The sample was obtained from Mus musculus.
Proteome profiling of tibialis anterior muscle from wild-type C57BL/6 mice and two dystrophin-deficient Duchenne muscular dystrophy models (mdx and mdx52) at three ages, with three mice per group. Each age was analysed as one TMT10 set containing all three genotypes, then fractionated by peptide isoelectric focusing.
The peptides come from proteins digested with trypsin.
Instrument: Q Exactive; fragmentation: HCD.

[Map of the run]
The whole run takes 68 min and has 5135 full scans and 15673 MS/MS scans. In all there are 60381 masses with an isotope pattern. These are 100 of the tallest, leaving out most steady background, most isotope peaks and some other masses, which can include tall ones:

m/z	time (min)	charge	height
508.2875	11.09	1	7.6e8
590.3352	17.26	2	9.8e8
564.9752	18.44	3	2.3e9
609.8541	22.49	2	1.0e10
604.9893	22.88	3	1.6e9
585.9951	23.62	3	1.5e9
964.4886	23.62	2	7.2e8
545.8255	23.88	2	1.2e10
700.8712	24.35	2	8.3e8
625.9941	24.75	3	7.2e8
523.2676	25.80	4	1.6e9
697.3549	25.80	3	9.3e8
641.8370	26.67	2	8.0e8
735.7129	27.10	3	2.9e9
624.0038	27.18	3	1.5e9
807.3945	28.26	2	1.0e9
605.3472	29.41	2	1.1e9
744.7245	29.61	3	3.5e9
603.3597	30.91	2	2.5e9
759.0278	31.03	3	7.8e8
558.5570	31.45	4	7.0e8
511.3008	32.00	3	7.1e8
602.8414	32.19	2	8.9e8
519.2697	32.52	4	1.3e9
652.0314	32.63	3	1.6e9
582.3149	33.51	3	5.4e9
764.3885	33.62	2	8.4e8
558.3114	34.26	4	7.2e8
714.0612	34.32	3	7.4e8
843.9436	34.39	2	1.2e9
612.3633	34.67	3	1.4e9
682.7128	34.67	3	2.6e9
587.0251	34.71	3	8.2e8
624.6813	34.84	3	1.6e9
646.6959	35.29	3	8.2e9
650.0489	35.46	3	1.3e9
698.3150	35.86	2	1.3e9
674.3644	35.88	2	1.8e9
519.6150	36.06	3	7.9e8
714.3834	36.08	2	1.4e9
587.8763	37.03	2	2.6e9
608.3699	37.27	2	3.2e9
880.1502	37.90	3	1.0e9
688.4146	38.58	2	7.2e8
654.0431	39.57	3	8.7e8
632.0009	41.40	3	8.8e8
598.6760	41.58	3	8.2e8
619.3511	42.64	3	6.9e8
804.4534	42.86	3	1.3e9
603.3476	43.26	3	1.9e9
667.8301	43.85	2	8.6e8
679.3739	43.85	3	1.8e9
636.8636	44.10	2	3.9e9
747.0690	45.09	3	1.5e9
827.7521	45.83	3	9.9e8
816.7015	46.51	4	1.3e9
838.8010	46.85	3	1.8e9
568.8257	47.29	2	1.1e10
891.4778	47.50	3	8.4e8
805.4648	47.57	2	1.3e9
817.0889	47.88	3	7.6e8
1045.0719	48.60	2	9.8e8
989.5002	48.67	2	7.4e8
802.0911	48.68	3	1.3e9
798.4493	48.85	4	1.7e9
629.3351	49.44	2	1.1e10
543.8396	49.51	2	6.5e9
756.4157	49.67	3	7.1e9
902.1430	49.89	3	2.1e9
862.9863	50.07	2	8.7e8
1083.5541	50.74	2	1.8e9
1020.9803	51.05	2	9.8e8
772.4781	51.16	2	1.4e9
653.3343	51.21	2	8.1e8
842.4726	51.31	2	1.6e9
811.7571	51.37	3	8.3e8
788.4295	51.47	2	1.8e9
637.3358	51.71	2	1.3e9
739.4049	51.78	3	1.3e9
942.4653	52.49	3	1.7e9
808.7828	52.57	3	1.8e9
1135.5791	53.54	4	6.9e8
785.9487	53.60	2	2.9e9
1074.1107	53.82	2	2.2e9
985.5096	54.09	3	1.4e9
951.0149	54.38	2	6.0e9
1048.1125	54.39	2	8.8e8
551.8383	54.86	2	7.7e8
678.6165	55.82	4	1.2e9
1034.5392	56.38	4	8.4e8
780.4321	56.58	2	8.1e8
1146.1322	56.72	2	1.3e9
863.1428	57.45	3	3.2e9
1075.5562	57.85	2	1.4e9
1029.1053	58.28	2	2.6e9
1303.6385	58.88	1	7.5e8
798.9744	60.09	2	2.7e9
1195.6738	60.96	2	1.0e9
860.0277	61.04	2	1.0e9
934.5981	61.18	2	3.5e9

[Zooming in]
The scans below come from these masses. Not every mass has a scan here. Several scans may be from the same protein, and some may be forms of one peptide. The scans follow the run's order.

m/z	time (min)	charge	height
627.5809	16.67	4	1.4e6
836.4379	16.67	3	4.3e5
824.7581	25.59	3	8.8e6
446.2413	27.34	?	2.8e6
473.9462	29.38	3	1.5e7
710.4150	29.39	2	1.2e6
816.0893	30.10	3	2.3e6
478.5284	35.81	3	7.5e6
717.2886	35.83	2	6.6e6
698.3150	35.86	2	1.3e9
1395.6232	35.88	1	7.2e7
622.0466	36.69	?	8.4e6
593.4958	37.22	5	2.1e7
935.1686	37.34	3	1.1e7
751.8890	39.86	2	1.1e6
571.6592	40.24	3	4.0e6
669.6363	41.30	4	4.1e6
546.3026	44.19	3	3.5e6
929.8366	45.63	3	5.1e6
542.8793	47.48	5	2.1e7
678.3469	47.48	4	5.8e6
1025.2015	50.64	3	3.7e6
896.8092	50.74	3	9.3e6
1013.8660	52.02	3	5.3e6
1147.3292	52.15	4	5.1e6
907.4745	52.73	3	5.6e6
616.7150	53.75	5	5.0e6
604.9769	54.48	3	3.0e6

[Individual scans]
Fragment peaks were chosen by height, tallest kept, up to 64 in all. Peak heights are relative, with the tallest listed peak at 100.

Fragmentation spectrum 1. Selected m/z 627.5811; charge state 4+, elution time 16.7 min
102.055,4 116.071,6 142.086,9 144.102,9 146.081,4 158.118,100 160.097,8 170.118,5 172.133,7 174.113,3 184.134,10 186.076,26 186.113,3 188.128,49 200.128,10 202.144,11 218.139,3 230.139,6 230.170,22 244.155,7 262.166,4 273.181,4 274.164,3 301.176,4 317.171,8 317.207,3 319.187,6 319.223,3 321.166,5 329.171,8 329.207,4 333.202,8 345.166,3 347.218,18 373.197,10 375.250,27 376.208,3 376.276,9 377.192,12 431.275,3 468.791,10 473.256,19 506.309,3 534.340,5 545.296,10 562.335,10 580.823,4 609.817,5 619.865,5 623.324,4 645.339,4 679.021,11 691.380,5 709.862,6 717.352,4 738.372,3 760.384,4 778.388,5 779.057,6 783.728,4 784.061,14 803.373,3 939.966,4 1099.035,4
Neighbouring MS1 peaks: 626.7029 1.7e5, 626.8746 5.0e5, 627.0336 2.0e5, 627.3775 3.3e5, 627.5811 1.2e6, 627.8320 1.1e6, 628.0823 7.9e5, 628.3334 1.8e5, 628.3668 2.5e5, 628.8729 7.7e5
Annotation: y1+ at 376.276; y3+ at 562.335; y4+ at 691.380; y8++ at 545.296; y9++ at 609.817; y15+++ at 679.021; b3+ at 473.256; b7+ at 803.373; b8++ at 580.823; b9++ at 645.339; b10++ at 709.862; b11++ at 738.372; y2-H2O++ at 244.155; parent-NH3++++ at 623.324; immonium E at 102.055; cleaved tag at 230.170
Putative peptide: (tmt)-GADSGGEK(tmt)EEGANREGEK(tmt) - 99%
Protein: Protein PBDC1 (Pbdc1, Q9D0B6)

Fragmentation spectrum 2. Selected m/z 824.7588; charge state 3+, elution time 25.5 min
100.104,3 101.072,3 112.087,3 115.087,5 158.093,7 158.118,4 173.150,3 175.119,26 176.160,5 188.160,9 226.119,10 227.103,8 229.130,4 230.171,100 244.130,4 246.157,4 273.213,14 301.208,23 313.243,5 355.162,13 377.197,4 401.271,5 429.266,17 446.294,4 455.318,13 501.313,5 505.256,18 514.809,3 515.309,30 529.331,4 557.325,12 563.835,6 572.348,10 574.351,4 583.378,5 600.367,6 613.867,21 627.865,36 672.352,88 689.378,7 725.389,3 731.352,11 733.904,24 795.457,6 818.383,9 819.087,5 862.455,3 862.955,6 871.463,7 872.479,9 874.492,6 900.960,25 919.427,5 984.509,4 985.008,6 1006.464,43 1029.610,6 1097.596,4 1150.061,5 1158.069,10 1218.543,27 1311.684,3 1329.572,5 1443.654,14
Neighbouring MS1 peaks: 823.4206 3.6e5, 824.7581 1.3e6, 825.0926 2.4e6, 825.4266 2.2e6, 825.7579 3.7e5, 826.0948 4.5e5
Annotation: y1+ at 175.119; y2+ at 246.157; y3+ at 377.197; y4+ at 505.256; y6+ at 731.352; y7+ at 818.383; y8+ at 919.427; y9+ at 1006.464; y11+ at 1218.543; y13+ at 1443.654; y14++ at 900.960; b1+ at 301.208; b2+ at 429.266; b3+ at 557.325; b4+ at 672.352; b5+ at 1029.610; b5++ at 515.309; b6++ at 563.835; b7++ at 627.865; b9++ at 733.904; b12++ at 871.463; b14++ at 984.509; y1-NH3+ at 158.093; y2-NH3+ at 229.130; y12-NH3+ at 1329.572; b9-NH3++ at 725.389; b12-H2O++ at 862.455; b12-NH3++ at 862.955; a1+ at 273.213; a2+ at 401.271; a3+ at 529.331; parent-NH3+++ at 819.087; int(PQ) at 226.119; int(PE) at 227.103; int(PEQ) at 355.162; int(K(tmt)P) at 455.318; int(K(tmt)PQ) at 583.378; immonium Q at 101.072; immonium R-NH3 at 112.087; cleaved tag at 230.171; b14++ isotope at 985.008
Putative peptide: (tmt)-AQQDK(tmt)PQPDSTSPEQMAR - 99%
Protein: PGC-1 and ERR-induced regulator in muscle protein 1 (Perm1, Q149B8)

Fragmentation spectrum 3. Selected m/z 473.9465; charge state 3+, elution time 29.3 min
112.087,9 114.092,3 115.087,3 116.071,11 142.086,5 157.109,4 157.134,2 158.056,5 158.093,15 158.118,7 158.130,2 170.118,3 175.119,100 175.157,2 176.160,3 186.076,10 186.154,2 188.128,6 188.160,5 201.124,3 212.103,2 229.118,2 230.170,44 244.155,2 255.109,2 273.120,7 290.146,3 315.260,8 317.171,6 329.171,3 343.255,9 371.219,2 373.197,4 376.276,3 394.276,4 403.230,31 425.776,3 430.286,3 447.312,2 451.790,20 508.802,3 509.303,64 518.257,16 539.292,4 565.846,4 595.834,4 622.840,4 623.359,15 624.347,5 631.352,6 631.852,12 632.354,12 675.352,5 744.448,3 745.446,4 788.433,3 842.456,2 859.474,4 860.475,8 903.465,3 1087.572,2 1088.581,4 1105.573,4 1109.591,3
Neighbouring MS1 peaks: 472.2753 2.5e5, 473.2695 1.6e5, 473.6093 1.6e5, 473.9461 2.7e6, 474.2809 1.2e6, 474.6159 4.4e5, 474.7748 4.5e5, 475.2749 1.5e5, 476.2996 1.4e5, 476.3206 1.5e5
Annotation: y1+ at 175.119; y2+ at 290.146; y3+ at 403.230; y4+ at 518.257; y7++ at 539.292; b1+ at 343.255; b2+ at 430.286; b3++ at 394.276; b4++ at 451.790; b5++ at 509.303; b6++ at 565.846; b7++ at 623.359; y1-H2O+ at 157.109; y1-NH3+ at 158.093; y2-NH3+ at 273.120; a1+ at 315.260; int(DI-CO) at 201.124; int(DI) at 229.118; int(SK(tmt)DD) at 675.352; immonium R-NH3 at 112.087; cleaved tag at 230.170
Putative peptide: (tmt)-LSK(tmt)DDIDR - 99%
Protein: Heat shock-related 70 kDa protein 2 (Hspa2, P17156)

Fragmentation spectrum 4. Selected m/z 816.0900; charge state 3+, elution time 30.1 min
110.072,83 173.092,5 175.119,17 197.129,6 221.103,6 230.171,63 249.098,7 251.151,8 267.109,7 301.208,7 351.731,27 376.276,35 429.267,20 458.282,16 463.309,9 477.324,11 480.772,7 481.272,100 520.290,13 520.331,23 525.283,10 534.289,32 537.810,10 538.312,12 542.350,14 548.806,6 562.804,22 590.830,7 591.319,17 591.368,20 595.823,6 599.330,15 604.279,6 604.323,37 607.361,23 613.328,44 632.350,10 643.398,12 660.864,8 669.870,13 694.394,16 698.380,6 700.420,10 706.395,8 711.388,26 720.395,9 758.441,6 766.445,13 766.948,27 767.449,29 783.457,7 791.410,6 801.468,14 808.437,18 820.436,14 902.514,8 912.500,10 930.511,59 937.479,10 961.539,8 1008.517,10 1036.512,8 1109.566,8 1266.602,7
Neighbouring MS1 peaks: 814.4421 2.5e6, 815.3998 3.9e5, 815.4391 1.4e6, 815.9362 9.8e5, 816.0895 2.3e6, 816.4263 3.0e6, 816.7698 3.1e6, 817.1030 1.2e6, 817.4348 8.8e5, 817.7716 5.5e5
Annotation: y1+ at 376.276; y2+ at 477.324; y3+ at 591.368; y4+ at 706.395; y5+ at 820.436; y7+ at 1036.512; y9+ at 1266.602; b1+ at 301.208; b2+ at 429.267; b3+ at 542.350; b4+ at 643.398; b5+ at 700.420; b6+ at 801.468; b7+ at 930.511; b8++ at 534.289; b9++ at 590.830; b6-H2O+ at 783.457; b7-H2O+ at 912.500; b8-H2O++ at 525.283; b10-H2O++ at 632.350; a7+ at 902.514; immonium H at 110.072; cleaved tag at 230.171
Putative peptide: (tmt)-AQITGTEHLTESENDNTK(tmt) - 99%
Protein: PDZ and LIM domain protein 5 (Pdlim5, Q8CI51)

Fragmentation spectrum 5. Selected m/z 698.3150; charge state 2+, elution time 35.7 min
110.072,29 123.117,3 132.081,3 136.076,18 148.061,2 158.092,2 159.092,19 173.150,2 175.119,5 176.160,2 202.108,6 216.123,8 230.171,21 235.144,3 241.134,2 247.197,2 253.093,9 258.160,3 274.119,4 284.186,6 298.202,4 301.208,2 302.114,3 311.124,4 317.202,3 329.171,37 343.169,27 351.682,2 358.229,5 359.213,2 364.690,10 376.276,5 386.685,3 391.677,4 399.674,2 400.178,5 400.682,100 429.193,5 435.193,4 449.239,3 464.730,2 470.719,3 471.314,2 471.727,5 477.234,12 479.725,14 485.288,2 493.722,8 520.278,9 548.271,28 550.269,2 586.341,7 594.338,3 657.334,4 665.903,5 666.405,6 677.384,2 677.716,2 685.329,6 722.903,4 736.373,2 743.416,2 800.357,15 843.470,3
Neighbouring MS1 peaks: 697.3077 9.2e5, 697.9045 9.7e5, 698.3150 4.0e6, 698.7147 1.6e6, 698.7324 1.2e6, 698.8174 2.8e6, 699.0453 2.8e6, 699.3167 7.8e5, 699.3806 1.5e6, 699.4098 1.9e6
Annotation: y1+ at 148.061; y2+ at 311.124; b1+ at 317.202; b2+ at 477.234; b3+ at 548.271; b4+ at 685.329; b4++ at 343.169; b5+ at 800.357; b5++ at 400.682; b6++ at 493.722; b5-H2O++ at 391.677; a2+ at 449.239; a3+ at 520.278; a4+ at 657.334; int(HD) at 253.093; int(DW-CO) at 274.119; int(DW) at 302.114; immonium H at 110.072; immonium Y at 136.076; immonium W at 159.092; cleaved tag at 230.171
Putative peptide: (tmt)-SC(cam)AHDWVYE - 99%
Protein: Nucleoside diphosphate kinase (Nme1nme2, E9PZF0)

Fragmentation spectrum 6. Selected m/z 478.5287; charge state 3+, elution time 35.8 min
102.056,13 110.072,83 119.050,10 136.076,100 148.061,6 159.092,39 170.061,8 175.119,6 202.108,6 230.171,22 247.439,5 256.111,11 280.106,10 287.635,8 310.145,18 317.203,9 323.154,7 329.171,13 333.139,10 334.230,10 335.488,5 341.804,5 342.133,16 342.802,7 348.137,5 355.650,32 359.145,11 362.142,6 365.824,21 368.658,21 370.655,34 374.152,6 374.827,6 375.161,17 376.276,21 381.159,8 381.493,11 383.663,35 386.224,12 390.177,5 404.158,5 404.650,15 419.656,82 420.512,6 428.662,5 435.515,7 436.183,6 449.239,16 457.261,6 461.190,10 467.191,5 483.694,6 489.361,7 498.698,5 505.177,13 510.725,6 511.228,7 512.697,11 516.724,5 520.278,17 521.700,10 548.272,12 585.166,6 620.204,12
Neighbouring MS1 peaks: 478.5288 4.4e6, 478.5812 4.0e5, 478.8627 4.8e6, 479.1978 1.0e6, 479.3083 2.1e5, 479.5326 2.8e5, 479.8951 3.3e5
Against scan 5, this peptide measures about 37.95 Da heavier. Shared peaks include scan 5's b1+, b3+ and y1+. Moved by the same mass, divided by the ion's charge: that scan's b5++ to 419.656, b6++ to 512.697.
Annotation: y1+ at 148.061; b1+ at 317.203; b3+ at 548.272; b5++ at 419.656; b6++ at 512.697; a2+ at 449.239; a3+ at 520.278; immonium E at 102.056; immonium H at 110.072; immonium Y at 136.076; immonium W at 159.092; cleaved tag at 230.171
Putative peptide: (tmt)-SC(cam)AHDWVYE, carrying a calcium ion in place of two protons (+37.947 Da) at an undetermined site - 90%
Protein: Nucleoside diphosphate kinase (Nme1nme2, E9PZF0)

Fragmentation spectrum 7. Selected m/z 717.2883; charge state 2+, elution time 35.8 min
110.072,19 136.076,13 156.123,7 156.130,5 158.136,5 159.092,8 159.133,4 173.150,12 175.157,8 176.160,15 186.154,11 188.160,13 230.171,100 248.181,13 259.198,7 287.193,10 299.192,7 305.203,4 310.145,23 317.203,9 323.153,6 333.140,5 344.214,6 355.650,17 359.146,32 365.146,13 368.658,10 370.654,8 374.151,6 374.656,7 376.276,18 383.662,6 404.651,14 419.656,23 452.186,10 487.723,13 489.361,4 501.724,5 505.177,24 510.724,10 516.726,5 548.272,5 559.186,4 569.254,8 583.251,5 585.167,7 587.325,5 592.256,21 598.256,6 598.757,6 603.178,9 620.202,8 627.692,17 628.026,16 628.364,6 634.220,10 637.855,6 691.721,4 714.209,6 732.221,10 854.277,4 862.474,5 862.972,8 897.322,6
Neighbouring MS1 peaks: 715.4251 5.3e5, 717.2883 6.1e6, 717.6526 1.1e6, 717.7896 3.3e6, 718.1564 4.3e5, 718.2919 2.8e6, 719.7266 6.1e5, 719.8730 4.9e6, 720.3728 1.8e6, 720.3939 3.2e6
Annotation: no assignments
Putative peptide: unassigned

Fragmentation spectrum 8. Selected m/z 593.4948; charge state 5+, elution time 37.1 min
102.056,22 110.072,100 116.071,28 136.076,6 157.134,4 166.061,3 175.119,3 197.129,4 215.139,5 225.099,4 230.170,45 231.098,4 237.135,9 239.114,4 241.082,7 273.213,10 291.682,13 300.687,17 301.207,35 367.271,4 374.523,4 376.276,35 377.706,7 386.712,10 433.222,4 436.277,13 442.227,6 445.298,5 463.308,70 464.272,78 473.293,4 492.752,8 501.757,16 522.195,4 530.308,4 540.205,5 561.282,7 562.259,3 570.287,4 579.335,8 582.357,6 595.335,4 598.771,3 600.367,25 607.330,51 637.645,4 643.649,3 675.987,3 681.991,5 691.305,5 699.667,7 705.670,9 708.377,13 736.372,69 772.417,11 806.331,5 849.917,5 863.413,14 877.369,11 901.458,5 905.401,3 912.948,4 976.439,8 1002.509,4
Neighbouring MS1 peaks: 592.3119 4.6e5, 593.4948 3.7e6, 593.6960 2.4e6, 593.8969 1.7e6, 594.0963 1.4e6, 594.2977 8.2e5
Annotation: y1+ at 376.276; y2+ at 463.308; y3+ at 600.367; y3++ at 300.687; y5+ at 772.417; y5++ at 386.712; y6+ at 901.458; y7+ at 1002.509; y7++ at 501.757; y8++ at 570.287; y14+++ at 643.649; y15+++ at 681.991; y16+++ at 705.670; b1+ at 301.207; b2+ at 464.272; b3+ at 607.330; b4+ at 736.372; b12++ at 863.413; b13++ at 912.948; y2-H2O+ at 445.298; y3-H2O+ at 582.357; y3-H2O++ at 291.682; y5-H2O++ at 377.706; y6-H2O++ at 442.227; y7-H2O++ at 492.752; y8-H2O++ at 561.282; a1+ at 273.213; a2+ at 436.277; a3+ at 579.335; a4+ at 708.377; int(HS) at 225.099; int(TE) at 231.098; int(VH) at 237.135; int(HT) at 239.114; int(ERF) at 433.222; int(EERF) at 562.259; immonium E at 102.056; immonium H at 110.072; immonium Y at 136.076; cleaved tag at 230.170
Putative peptide: (tmt)-AYE(me)EIADEERFEVHTEGDHSK(tmt) - 90%
Protein: Myomesin 2 (Myom2, Q14BI5)

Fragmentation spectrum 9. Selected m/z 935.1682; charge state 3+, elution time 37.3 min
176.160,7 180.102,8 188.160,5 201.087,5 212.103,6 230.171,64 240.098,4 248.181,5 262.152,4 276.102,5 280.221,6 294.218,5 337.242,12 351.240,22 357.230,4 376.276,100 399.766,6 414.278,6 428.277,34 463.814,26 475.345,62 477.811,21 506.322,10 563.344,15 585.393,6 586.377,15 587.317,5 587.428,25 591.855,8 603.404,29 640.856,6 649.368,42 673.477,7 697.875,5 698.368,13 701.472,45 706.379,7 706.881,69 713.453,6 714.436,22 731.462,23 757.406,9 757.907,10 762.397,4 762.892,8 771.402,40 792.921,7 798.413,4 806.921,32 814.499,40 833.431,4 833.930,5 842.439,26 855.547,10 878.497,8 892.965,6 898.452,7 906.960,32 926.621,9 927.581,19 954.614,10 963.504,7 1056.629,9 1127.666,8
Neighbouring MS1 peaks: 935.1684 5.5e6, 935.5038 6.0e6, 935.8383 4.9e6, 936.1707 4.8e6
Annotation: y1+ at 376.276; y2+ at 475.345; y3+ at 603.404; y4+ at 731.462; y5+ at 878.497; b1+ at 587.428; b1++ at 294.218; b2+ at 701.472; b2++ at 351.240; b3++ at 399.766; b4+ at 855.547; b4++ at 428.277; b5+ at 954.614; b5++ at 477.811; b6++ at 506.322; b7++ at 563.344; b8++ at 591.855; b9++ at 649.368; b10++ at 706.881; b11++ at 771.402; b12++ at 806.921; b13++ at 842.439; b14++ at 906.960; b15++ at 963.504; y3-H2O+ at 585.393; y3-NH3+ at 586.377; y4-H2O+ at 713.453; y4-NH3+ at 714.436; y5-CH4SO+ at 814.499; y6-CH4SO+ at 927.581; y7-CH4SO+ at 1056.629; y8-CH4SO+ at 1127.666; b9-NH3++ at 640.856; b10-H2O++ at 697.875; b10-NH3++ at 698.368; b11-H2O++ at 762.397; b11-NH3++ at 762.892; b12-NH3++ at 798.413; b13-H2O++ at 833.431; b13-NH3++ at 833.930; b14-NH3++ at 898.452; a2+ at 673.477; a5+ at 926.621; int(EA) at 201.087; int(NP) at 212.103; int(M(ox)Q) at 276.102; cleaved tag at 230.171
Putative peptide: (tmt)-K(tmt)NPGVGNGDDEAAELM(ox)QQVK(tmt) - 99%
Protein: Microtubule-associated protein RP/EB family member 1 (Mapre1, Q61166)

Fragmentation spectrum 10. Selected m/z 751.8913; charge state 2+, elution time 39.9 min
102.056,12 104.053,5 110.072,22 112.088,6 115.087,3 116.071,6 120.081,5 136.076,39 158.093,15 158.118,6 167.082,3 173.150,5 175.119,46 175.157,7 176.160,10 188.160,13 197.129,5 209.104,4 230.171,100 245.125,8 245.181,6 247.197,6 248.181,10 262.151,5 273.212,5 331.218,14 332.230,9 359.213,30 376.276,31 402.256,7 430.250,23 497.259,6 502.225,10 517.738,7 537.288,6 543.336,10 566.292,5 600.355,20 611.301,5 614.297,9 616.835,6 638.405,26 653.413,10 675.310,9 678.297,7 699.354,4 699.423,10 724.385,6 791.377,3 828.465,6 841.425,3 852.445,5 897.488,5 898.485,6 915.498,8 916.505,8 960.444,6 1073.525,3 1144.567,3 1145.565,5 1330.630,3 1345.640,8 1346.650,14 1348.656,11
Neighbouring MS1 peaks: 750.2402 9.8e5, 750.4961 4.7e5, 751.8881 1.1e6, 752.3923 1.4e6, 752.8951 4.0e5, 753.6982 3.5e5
Annotation: y1+ at 175.119; y2+ at 262.151; y5+ at 675.310; y8+ at 960.444; y9+ at 1073.525; y10+ at 1144.567; b1+ at 359.213; b2+ at 430.250; b3+ at 543.336; b4+ at 600.355; b5+ at 699.423; b6+ at 828.465; b7+ at 915.498; y1-NH3+ at 158.093; y2-NH3+ at 245.125; b7-H2O+ at 897.488; a1+ at 331.218; a2+ at 402.256; immonium E at 102.056; immonium R-NH3 at 112.088; immonium Y at 136.076; cleaved tag at 230.171; b7-H2O+ isotope at 898.485; b7+ isotope at 916.505
Putative peptide: (tmt)-EALGVESYYSR - 99%
Protein: Tetratricopeptide repeat protein 28 (Ttc28, Q80XJ3)

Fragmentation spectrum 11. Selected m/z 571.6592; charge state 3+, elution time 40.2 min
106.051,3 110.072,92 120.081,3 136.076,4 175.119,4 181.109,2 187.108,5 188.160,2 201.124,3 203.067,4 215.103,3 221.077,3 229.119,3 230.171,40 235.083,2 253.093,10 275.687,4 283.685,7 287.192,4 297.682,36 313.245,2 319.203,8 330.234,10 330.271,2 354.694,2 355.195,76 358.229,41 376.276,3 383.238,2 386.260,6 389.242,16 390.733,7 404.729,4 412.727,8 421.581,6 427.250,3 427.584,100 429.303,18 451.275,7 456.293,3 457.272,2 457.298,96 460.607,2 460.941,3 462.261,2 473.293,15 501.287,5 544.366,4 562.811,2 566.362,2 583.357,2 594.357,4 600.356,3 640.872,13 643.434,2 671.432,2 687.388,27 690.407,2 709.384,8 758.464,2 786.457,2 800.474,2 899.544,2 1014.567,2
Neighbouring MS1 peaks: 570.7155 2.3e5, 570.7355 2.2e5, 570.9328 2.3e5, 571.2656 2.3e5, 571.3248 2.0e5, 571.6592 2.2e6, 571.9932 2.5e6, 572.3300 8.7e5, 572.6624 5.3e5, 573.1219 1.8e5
Annotation: y1+ at 106.051; y2+ at 221.077; b1+ at 287.192; b2+ at 358.229; b3+ at 457.298; b4+ at 594.357; b4++ at 297.682; b5+ at 709.384; b5++ at 355.195; b6++ at 404.729; b7++ at 583.357; b8++ at 640.872; b9++ at 690.407; y2-H2O+ at 203.067; a2+ at 330.234; a3+ at 429.303; a4+ at 566.362; int(DV-CO) at 187.108; int(LD-CO) at 201.124; int(DV) at 215.103; int(LD) at 229.119; int(HD) at 253.093; int(K(tmt)D) at 473.293; int(VK(tmt)DV) at 671.432; int(DVK(tmt)D) at 687.388; immonium H at 110.072; cleaved tag at 230.171
Putative peptide: (tmt)-GAVHDVK(tmt)DVLDS - 99%
Protein: Dermcidin (DCD, P81605, Homo sapiens), a common contaminant

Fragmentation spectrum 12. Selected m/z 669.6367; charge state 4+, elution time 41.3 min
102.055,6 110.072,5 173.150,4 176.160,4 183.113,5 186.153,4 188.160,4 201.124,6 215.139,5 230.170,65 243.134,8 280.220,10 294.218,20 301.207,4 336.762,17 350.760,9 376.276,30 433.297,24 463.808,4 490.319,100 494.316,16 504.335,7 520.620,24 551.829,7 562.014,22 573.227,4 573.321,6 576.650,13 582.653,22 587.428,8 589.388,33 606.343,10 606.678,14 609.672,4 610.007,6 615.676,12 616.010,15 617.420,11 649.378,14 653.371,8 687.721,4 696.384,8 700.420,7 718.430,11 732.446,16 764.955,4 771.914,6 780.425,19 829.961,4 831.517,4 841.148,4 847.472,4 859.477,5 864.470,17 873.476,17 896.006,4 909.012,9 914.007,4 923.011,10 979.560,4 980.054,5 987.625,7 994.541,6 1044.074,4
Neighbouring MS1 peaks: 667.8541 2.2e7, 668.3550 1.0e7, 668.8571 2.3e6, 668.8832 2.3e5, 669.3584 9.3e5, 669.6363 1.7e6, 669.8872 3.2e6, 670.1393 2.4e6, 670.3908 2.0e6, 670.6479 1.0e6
Annotation: y1+ at 376.276; y2+ at 433.297; y3+ at 490.319; y4+ at 589.388; y5+ at 718.430; y6+ at 831.517; b1+ at 301.207; b5+ at 987.625; b5++ at 494.316; b6++ at 551.829; b10++ at 780.425; b10+++ at 520.620; b11++ at 829.961; b12++ at 873.476; b12+++ at 582.653; b13++ at 923.011; b13+++ at 615.676; b14++ at 979.560; b14+++ at 653.371; b15++ at 1044.074; b15+++ at 696.384; y5-H2O+ at 700.420; b10-NH3++ at 771.914; b12-H2O++ at 864.470; b13-H2O++ at 914.007; int(TL) at 215.139; int(LE) at 243.134; immonium E at 102.055; cleaved tag at 230.170; b13+++ isotope at 616.010; b14++ isotope at 980.054
Putative peptide: (tmt)-ATLK(tmt)DDRGQ(deam)DVSVLEVGGK(tmt) - 90% or (tmt)-ATLK(tmt)DDR(cit)GQDVSVLEVGGK(tmt) - 5%
These differ only in where the modification sits.
Protein: Myomesin 2 (Myom2, Q14BI5)

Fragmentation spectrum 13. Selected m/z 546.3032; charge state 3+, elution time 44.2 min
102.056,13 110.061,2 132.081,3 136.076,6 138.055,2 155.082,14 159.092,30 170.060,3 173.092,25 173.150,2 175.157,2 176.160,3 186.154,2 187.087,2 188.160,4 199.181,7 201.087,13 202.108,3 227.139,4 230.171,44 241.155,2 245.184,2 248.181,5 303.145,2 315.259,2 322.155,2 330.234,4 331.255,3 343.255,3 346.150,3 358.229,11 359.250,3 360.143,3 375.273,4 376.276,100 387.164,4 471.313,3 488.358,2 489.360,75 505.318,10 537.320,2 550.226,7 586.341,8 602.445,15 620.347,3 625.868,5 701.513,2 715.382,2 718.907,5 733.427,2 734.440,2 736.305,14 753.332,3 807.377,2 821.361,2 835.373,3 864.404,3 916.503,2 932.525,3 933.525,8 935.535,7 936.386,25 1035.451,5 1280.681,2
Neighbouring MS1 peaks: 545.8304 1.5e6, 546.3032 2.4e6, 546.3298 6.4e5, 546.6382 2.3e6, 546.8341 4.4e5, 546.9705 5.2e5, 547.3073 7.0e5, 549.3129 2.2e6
Annotation: y1+ at 376.276; y2+ at 489.360; y2++ at 245.184; y3+ at 602.445; y4+ at 701.513; y8++ at 625.868; y9++ at 718.907; b2+ at 201.087; b3+ at 387.164; b4+ at 550.226; b6+ at 821.361; b7+ at 936.386; b8+ at 1035.451; y1-NH3+ at 359.250; a2+ at 173.092; immonium E at 102.056; immonium Y at 136.076; immonium W at 159.092; cleaved tag at 230.171
Putative peptide: AEWYRDDVLLK(tmt) - 99%
Protein: Myomesin 2 (Myom2, Q14BI5)

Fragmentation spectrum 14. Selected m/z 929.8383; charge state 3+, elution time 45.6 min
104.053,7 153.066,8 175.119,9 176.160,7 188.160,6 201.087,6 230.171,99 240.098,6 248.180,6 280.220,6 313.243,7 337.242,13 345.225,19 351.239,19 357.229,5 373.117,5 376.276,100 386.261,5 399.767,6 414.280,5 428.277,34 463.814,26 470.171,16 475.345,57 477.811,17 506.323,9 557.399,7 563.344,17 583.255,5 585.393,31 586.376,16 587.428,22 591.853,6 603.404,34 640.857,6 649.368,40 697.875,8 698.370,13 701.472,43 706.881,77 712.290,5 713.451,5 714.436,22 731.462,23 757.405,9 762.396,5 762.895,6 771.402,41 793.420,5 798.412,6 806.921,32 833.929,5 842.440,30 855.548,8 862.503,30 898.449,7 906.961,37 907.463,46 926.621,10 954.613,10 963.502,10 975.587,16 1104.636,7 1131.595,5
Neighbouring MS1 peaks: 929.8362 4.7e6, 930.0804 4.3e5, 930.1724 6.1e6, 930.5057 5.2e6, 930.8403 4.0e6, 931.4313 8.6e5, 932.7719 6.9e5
Compared with scan 9, this peptide measures about 15.99 Da lighter. Recurring here: scan 9's b12++, b13++, b14++, b15++, y1+, y2+, y3+ and y4+. Shifted by that mass: that scan's y5+ to 862.503.
Annotation: y1+ at 376.276; y2+ at 475.345; y3+ at 603.404; y4+ at 731.462; y5+ at 862.503; y6+ at 975.587; y7+ at 1104.636; b1+ at 587.428; b2+ at 701.472; b2++ at 351.239; b3++ at 399.767; b4+ at 855.548; b4++ at 428.277; b5+ at 954.613; b5++ at 477.811; b6++ at 506.323; b7++ at 563.344; b8++ at 591.853; b9++ at 649.368; b10++ at 706.881; b11++ at 771.402; b12++ at 806.921; b13++ at 842.440; b14++ at 906.961; b15++ at 963.502; y3-H2O+ at 585.393; y3-NH3+ at 586.376; y4-H2O+ at 713.451; y4-NH3+ at 714.436; b9-NH3++ at 640.857; b10-H2O++ at 697.875; b10-NH3++ at 698.370; b11-H2O++ at 762.396; b11-NH3++ at 762.895; b12-NH3++ at 798.412; b13-NH3++ at 833.929; b14-NH3++ at 898.449; a5+ at 926.621; int(EA) at 201.087; immonium M at 104.053; cleaved tag at 230.171; b14++ isotope at 907.463
Putative peptide: (tmt)-K(tmt)NPGVGNGDDEAAELMQQVK(tmt) - 99%
Protein: Microtubule-associated protein RP/EB family member 1 (Mapre1, Q61166)

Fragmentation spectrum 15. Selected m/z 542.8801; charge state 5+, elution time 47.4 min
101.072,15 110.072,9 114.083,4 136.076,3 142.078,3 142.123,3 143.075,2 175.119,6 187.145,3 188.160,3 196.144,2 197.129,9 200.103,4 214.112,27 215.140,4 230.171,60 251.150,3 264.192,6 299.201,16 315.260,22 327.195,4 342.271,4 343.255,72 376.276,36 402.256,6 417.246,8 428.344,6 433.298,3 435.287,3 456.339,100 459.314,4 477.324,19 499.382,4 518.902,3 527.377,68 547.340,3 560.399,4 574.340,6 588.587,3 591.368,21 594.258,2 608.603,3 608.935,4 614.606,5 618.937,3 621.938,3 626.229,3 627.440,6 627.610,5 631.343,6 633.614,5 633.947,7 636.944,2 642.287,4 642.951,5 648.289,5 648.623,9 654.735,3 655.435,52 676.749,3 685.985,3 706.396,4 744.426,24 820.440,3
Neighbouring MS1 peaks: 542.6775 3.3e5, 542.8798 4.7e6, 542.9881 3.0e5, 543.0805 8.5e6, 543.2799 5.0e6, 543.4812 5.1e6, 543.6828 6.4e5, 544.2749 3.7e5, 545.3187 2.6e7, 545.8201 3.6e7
Against scan 4, this peptide measures about 264.12 Da heavier. Recurring here: that scan's y1+, y2+, y3+, y4+ and y5+.
Annotation: y1+ at 376.276; y2+ at 477.324; y3+ at 591.368; y4+ at 706.396; y5+ at 820.440; y14+++ at 614.606; y15+++ at 648.289; y16+++ at 685.985; b1+ at 343.255; b2+ at 456.339; b3+ at 527.377; b4+ at 655.435; y2-H2O+ at 459.314; y3-NH3+ at 574.340; a1+ at 315.260; a2+ at 428.344; a3+ at 499.382; a4+ at 627.440; int(IT-CO) at 187.145; int(IT-H2O) at 197.129; int(AQ) at 200.103; int(IT) at 215.140; int(HL) at 251.150; immonium Q at 101.072; immonium H at 110.072; cleaved tag at 230.171; y15+++ isotope at 648.623
Putative peptide: (tmt)-ILAQITGTEHLTESENDNTK(tmt), carrying a potassium ion in place of a proton (+37.956 Da) at an undetermined site - 90%
Protein: PDZ and LIM domain protein 5 (Pdlim5, Q8CI51)

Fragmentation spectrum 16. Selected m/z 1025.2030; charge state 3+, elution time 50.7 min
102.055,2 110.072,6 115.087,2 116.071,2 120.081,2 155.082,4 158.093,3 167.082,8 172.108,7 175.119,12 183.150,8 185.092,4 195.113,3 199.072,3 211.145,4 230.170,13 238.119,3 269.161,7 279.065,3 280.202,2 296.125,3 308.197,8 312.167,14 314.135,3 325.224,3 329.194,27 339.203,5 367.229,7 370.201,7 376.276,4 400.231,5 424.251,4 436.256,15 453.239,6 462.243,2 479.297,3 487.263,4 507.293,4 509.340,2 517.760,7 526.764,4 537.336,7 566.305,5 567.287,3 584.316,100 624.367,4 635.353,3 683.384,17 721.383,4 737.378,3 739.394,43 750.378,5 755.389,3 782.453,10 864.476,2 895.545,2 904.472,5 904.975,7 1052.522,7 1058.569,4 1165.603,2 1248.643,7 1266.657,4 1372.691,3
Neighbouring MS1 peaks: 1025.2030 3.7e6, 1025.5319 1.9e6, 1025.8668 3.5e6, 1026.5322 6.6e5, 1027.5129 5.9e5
Annotation: y1+ at 175.119; y3+ at 329.194; y4+ at 400.231; y5+ at 487.263; y6+ at 584.316; y7+ at 683.384; y8+ at 782.453; y9+ at 895.545; y10+ at 1058.569; y13+ at 1372.691; y17++ at 904.472; b1+ at 367.229; b2+ at 424.251; b3+ at 537.336; b4+ at 624.367; b5+ at 739.394; b5++ at 370.201; b7++ at 462.243; b8+ at 1052.522; b8++ at 526.764; b9+ at 1165.603; b10+ at 1266.657; y1-NH3+ at 158.093; y3-NH3+ at 312.167; y6-H2O+ at 566.305; y6-NH3+ at 567.287; b5-H2O+ at 721.383; b7-H2O++ at 453.239; b8-H2O++ at 517.760; b10-H2O+ at 1248.643; a3+ at 509.340; int(PG) at 155.082; int(PS-H2O) at 167.082; int(PI-CO) at 183.150; int(PS) at 185.092; int(PP) at 195.113; int(PI) at 211.145; int(DM(diox)) at 279.065; int(PSE-H2O) at 296.125; int(PPI) at 308.197; int(PSE) at 314.135; int(PIQ) at 339.203; int(PPIQ) at 436.256; int(PPIQA) at 507.293; int(PPIQAQ) at 635.353; immonium E at 102.055; immonium H at 110.072; cleaved tag at 230.170; y17++ isotope at 904.975
Putative peptide: (tmt)-HGLSDPSEITPPIQAQDM(diox)IVVPSAPGR - 90%
Protein: Myomesin 2 (Myom2, Q14BI5)

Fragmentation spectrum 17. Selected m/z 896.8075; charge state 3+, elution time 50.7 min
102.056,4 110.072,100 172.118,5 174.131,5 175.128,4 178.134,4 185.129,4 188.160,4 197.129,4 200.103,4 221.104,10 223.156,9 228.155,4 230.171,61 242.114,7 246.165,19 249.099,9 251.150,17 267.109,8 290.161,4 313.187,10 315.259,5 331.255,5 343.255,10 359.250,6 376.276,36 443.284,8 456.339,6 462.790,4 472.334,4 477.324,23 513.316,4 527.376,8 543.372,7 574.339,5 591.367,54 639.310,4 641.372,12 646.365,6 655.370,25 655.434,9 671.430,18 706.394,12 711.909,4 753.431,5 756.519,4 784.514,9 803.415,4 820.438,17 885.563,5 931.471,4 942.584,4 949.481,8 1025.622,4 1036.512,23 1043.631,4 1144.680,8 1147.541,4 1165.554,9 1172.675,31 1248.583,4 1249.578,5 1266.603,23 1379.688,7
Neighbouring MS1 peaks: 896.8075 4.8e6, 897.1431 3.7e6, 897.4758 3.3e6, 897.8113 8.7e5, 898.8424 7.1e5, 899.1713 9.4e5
Annotation: no assignments
Putative peptide: no reliable match

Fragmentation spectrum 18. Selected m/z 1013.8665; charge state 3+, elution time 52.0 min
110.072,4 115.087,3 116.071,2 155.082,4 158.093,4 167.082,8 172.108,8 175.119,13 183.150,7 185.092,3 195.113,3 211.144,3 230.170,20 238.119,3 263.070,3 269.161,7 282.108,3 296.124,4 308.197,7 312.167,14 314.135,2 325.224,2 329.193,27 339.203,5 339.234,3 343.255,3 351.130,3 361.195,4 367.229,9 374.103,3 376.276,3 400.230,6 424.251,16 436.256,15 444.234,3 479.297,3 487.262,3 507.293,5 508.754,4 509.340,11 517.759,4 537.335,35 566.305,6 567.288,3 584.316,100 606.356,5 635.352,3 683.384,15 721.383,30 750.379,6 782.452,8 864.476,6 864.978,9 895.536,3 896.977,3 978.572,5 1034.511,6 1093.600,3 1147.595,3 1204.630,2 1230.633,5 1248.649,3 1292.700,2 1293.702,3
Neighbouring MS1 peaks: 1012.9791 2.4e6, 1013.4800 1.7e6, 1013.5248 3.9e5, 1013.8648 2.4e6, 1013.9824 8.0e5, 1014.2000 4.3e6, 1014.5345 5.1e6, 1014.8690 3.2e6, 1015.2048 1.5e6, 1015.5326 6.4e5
Against scan 16, this peptide measures about 34.01 Da lighter. Shared peaks include scan 16's y1+, y3+, y4+, y5+, y6+, y7+, y8+ and y9+.
Annotation: y1+ at 175.119; y3+ at 329.193; y4+ at 400.230; y5+ at 487.262; y6+ at 584.316; y7+ at 683.384; y8+ at 782.452; y9+ at 895.536; b1+ at 367.229; b2+ at 424.251; b3+ at 537.335; b5+ at 721.383; b5++ at 361.195; b8+ at 1034.511; b8++ at 517.759; b9+ at 1147.595; b10+ at 1248.649; y1-NH3+ at 158.093; y3-NH3+ at 312.167; y6-H2O+ at 566.305; y6-NH3+ at 567.288; y10-CH4SO+ at 978.572; y11-CH4SO+ at 1093.600; y13-CH4SO+ at 1292.700; b4-H2O+ at 606.356; b7-H2O++ at 444.234; b8-H2O++ at 508.754; b10-H2O+ at 1230.633; a1+ at 339.234; a3+ at 509.340; int(PG) at 155.082; int(PS-H2O) at 167.082; int(PI-CO) at 183.150; int(PS) at 185.092; int(PP) at 195.113; int(PI) at 211.144; int(DM(ox)) at 263.070; int(SD(-h2o)P) at 282.108; int(PSE-H2O) at 296.124; int(PPI) at 308.197; int(PSE) at 314.135; int(PIQ) at 339.203; int(PPIQ) at 436.256; int(PPIQA) at 507.293; int(PPIQAQ) at 635.352; immonium H at 110.072; cleaved tag at 230.170; y13-CH4SO+ isotope at 1293.702
Putative peptide: (tmt)-HGLSD(-h2o)PSEITPPIQAQDM(ox)IVVPSAPGR - 55% or (tmt)-HGLS(-h2o)DPSEITPPIQAQDM(ox)IVVPSAPGR - 30% or none of these - 15%
These differ only in where the modification sits.
Protein: Myomesin 2 (Myom2, Q14BI5)

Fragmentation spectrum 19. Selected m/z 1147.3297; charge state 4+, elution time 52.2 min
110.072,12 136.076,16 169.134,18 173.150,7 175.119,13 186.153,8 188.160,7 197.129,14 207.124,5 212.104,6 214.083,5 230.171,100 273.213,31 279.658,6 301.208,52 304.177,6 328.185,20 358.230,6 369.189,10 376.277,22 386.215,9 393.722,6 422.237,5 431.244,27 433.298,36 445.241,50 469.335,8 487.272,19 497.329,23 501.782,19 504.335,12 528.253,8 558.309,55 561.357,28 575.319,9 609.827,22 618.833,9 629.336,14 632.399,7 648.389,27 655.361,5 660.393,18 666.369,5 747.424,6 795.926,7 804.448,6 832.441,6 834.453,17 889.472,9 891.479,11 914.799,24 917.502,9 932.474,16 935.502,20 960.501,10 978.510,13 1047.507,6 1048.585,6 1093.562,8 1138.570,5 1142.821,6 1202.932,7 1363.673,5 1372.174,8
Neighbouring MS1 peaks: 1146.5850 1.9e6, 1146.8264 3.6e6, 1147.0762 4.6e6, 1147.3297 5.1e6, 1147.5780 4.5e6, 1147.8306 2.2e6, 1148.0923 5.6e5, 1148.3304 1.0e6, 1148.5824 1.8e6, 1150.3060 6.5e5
Annotation: y1+ at 175.119; y3+ at 386.215; y6+ at 629.336; y10+ at 1047.507; y12++ at 795.926; y15++ at 932.474; b1+ at 301.208; b3+ at 497.329; b4+ at 660.393; b5+ at 747.424; b6+ at 804.448; b7+ at 891.479; b8+ at 978.510; y3-NH3+ at 369.189; b8-H2O+ at 960.501; a1+ at 273.213; a3+ at 469.335; a4+ at 632.399; immonium Y at 136.076; cleaved tag at 230.171
Putative peptide: (tmt)-APVYSGSSPVSGYFVDFK(tmt)EEDSGEWK(tmt)TTSEAATPNR as its M+3 isotope - 90%
Protein: Myomesin 2 (Myom2, Q14BI5)

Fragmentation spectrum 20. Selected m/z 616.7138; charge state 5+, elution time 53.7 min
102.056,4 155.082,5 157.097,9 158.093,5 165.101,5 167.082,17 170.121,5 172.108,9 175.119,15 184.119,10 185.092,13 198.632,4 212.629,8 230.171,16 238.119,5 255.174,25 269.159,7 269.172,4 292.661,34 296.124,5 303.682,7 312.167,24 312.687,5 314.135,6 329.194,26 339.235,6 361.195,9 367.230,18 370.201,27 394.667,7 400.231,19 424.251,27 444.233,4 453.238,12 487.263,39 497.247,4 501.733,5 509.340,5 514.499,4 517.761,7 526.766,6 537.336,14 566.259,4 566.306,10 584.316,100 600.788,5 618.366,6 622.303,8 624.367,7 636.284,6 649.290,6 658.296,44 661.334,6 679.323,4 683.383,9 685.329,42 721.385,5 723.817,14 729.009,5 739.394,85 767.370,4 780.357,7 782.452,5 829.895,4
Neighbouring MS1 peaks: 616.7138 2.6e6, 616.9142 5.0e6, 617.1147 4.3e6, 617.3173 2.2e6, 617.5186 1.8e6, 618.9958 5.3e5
Compared with scan 16, the neutral mass is about 5.95 Da heavier. The peaks in common include that scan's b8++, y1+, y3+, y4+, y5+, y6+, y7+ and y8+.
Annotation: y1+ at 175.119; y3+ at 329.194; y3++ at 165.101; y4+ at 400.231; y5+ at 487.263; y6+ at 584.316; y6++ at 292.661; y7+ at 683.383; y8+ at 782.452; b1+ at 367.230; b1++ at 184.119; b2+ at 424.251; b2++ at 212.629; b3+ at 537.336; b3++ at 269.172; b4+ at 624.367; b4++ at 312.687; b5+ at 739.394; b5++ at 370.201; b8++ at 526.766; y1-NH3+ at 158.093; y3-NH3+ at 312.167; y6-H2O+ at 566.306; b4-H2O++ at 303.682; b5-H2O+ at 721.385; b5-H2O++ at 361.195; b7-H2O++ at 453.238; b8-H2O++ at 517.761; a1+ at 339.235; a3+ at 509.340; int(PG) at 155.082; int(PS-CO) at 157.097; int(PS-H2O) at 167.082; int(PS) at 185.092; int(PSE-H2O) at 296.124; int(PSE) at 314.135; immonium E at 102.056; cleaved tag at 230.171
Putative peptide: (tmt)-HGLSDPSEITPPIQAQDMIVVPSAPGR with a calcium ion in place of two protons (+37.947 Da); the site is not settled - 90%
Protein: Myomesin 2 (Myom2, Q14BI5)

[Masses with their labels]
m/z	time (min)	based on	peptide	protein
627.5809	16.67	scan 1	(tmt)-GADSGGEK(tmt)EEGANREGEK(tmt)	Pbdc1
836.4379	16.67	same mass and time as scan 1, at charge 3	(tmt)-GADSGGEK(tmt)EEGANREGEK(tmt)	Pbdc1
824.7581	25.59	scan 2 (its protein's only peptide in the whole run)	(tmt)-AQQDK(tmt)PQPDSTSPEQMAR	Perm1 (rests on one peptide)
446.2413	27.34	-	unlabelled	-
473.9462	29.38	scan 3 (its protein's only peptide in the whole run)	(tmt)-LSK(tmt)DDIDR	Hspa2 (rests on one peptide)
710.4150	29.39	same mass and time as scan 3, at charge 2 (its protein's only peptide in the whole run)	(tmt)-LSK(tmt)DDIDR	Hspa2 (rests on one peptide)
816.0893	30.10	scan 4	(tmt)-AQITGTEHLTESENDNTK(tmt)	Pdlim5
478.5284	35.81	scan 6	(tmt)-SC(cam)AHDWVYE with a calcium ion in place of two protons (+37.947 Da) (unlocalised)	Nme1nme2
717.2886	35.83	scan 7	unlabelled	-
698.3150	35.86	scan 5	(tmt)-SC(cam)AHDWVYE	Nme1nme2
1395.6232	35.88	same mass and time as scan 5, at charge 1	(tmt)-SC(cam)AHDWVYE	Nme1nme2
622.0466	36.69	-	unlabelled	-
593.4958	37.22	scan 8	(tmt)-AYE(me)EIADEERFEVHTEGDHSK(tmt)	Myom2
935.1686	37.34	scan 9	(tmt)-K(tmt)NPGVGNGDDEAAELM(ox)QQVK(tmt)	Mapre1
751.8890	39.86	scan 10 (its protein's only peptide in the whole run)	(tmt)-EALGVESYYSR	Ttc28 (rests on one peptide)
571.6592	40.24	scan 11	(tmt)-GAVHDVK(tmt)DVLDS	DCD of Homo sapiens, a contaminant
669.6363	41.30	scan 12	(tmt)-ATLK(tmt)DDRGQ(deam)DVSVLEVGGK(tmt) (site uncertain)	Myom2
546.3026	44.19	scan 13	AEWYRDDVLLK(tmt)	Myom2
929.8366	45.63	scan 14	(tmt)-K(tmt)NPGVGNGDDEAAELMQQVK(tmt)	Mapre1
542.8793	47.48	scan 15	(tmt)-ILAQITGTEHLTESENDNTK(tmt) with a potassium ion in place of a proton (+37.956 Da) (unlocalised)	Pdlim5
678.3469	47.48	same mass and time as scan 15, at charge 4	(tmt)-ILAQITGTEHLTESENDNTK(tmt), carrying a potassium ion in place of a proton (+37.956 Da) at an undetermined site	Pdlim5
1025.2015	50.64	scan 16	(tmt)-HGLSDPSEITPPIQAQDM(diox)IVVPSAPGR	Myom2
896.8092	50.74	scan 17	unlabelled	-
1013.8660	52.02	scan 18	(tmt)-HGLSD(-h2o)PSEITPPIQAQDM(ox)IVVPSAPGR (site uncertain)	Myom2
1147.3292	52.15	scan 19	(tmt)-APVYSGSSPVSGYFVDFK(tmt)EEDSGEWK(tmt)TTSEAATPNR as its M+3 isotope	Myom2
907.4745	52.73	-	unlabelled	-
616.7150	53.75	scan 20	(tmt)-HGLSDPSEITPPIQAQDMIVVPSAPGR + a calcium ion in place of two protons (+37.947 Da) (site open)	Myom2
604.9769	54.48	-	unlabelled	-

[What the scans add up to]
- Scans 4 and 15: 2 peptides of PDZ and LIM domain protein 5 (Pdlim5, Q8CI51). These scans cover residues 285-304 of its 591 residues.
- Scans 8, 12, 13, 16, 18, 19 and 20: 5 peptides of Myomesin 2 (Myom2, Q14BI5). These scans cover residues 314-324, 591-617, 835-870, 946-966 and 1200-1218 of its 1463 residues.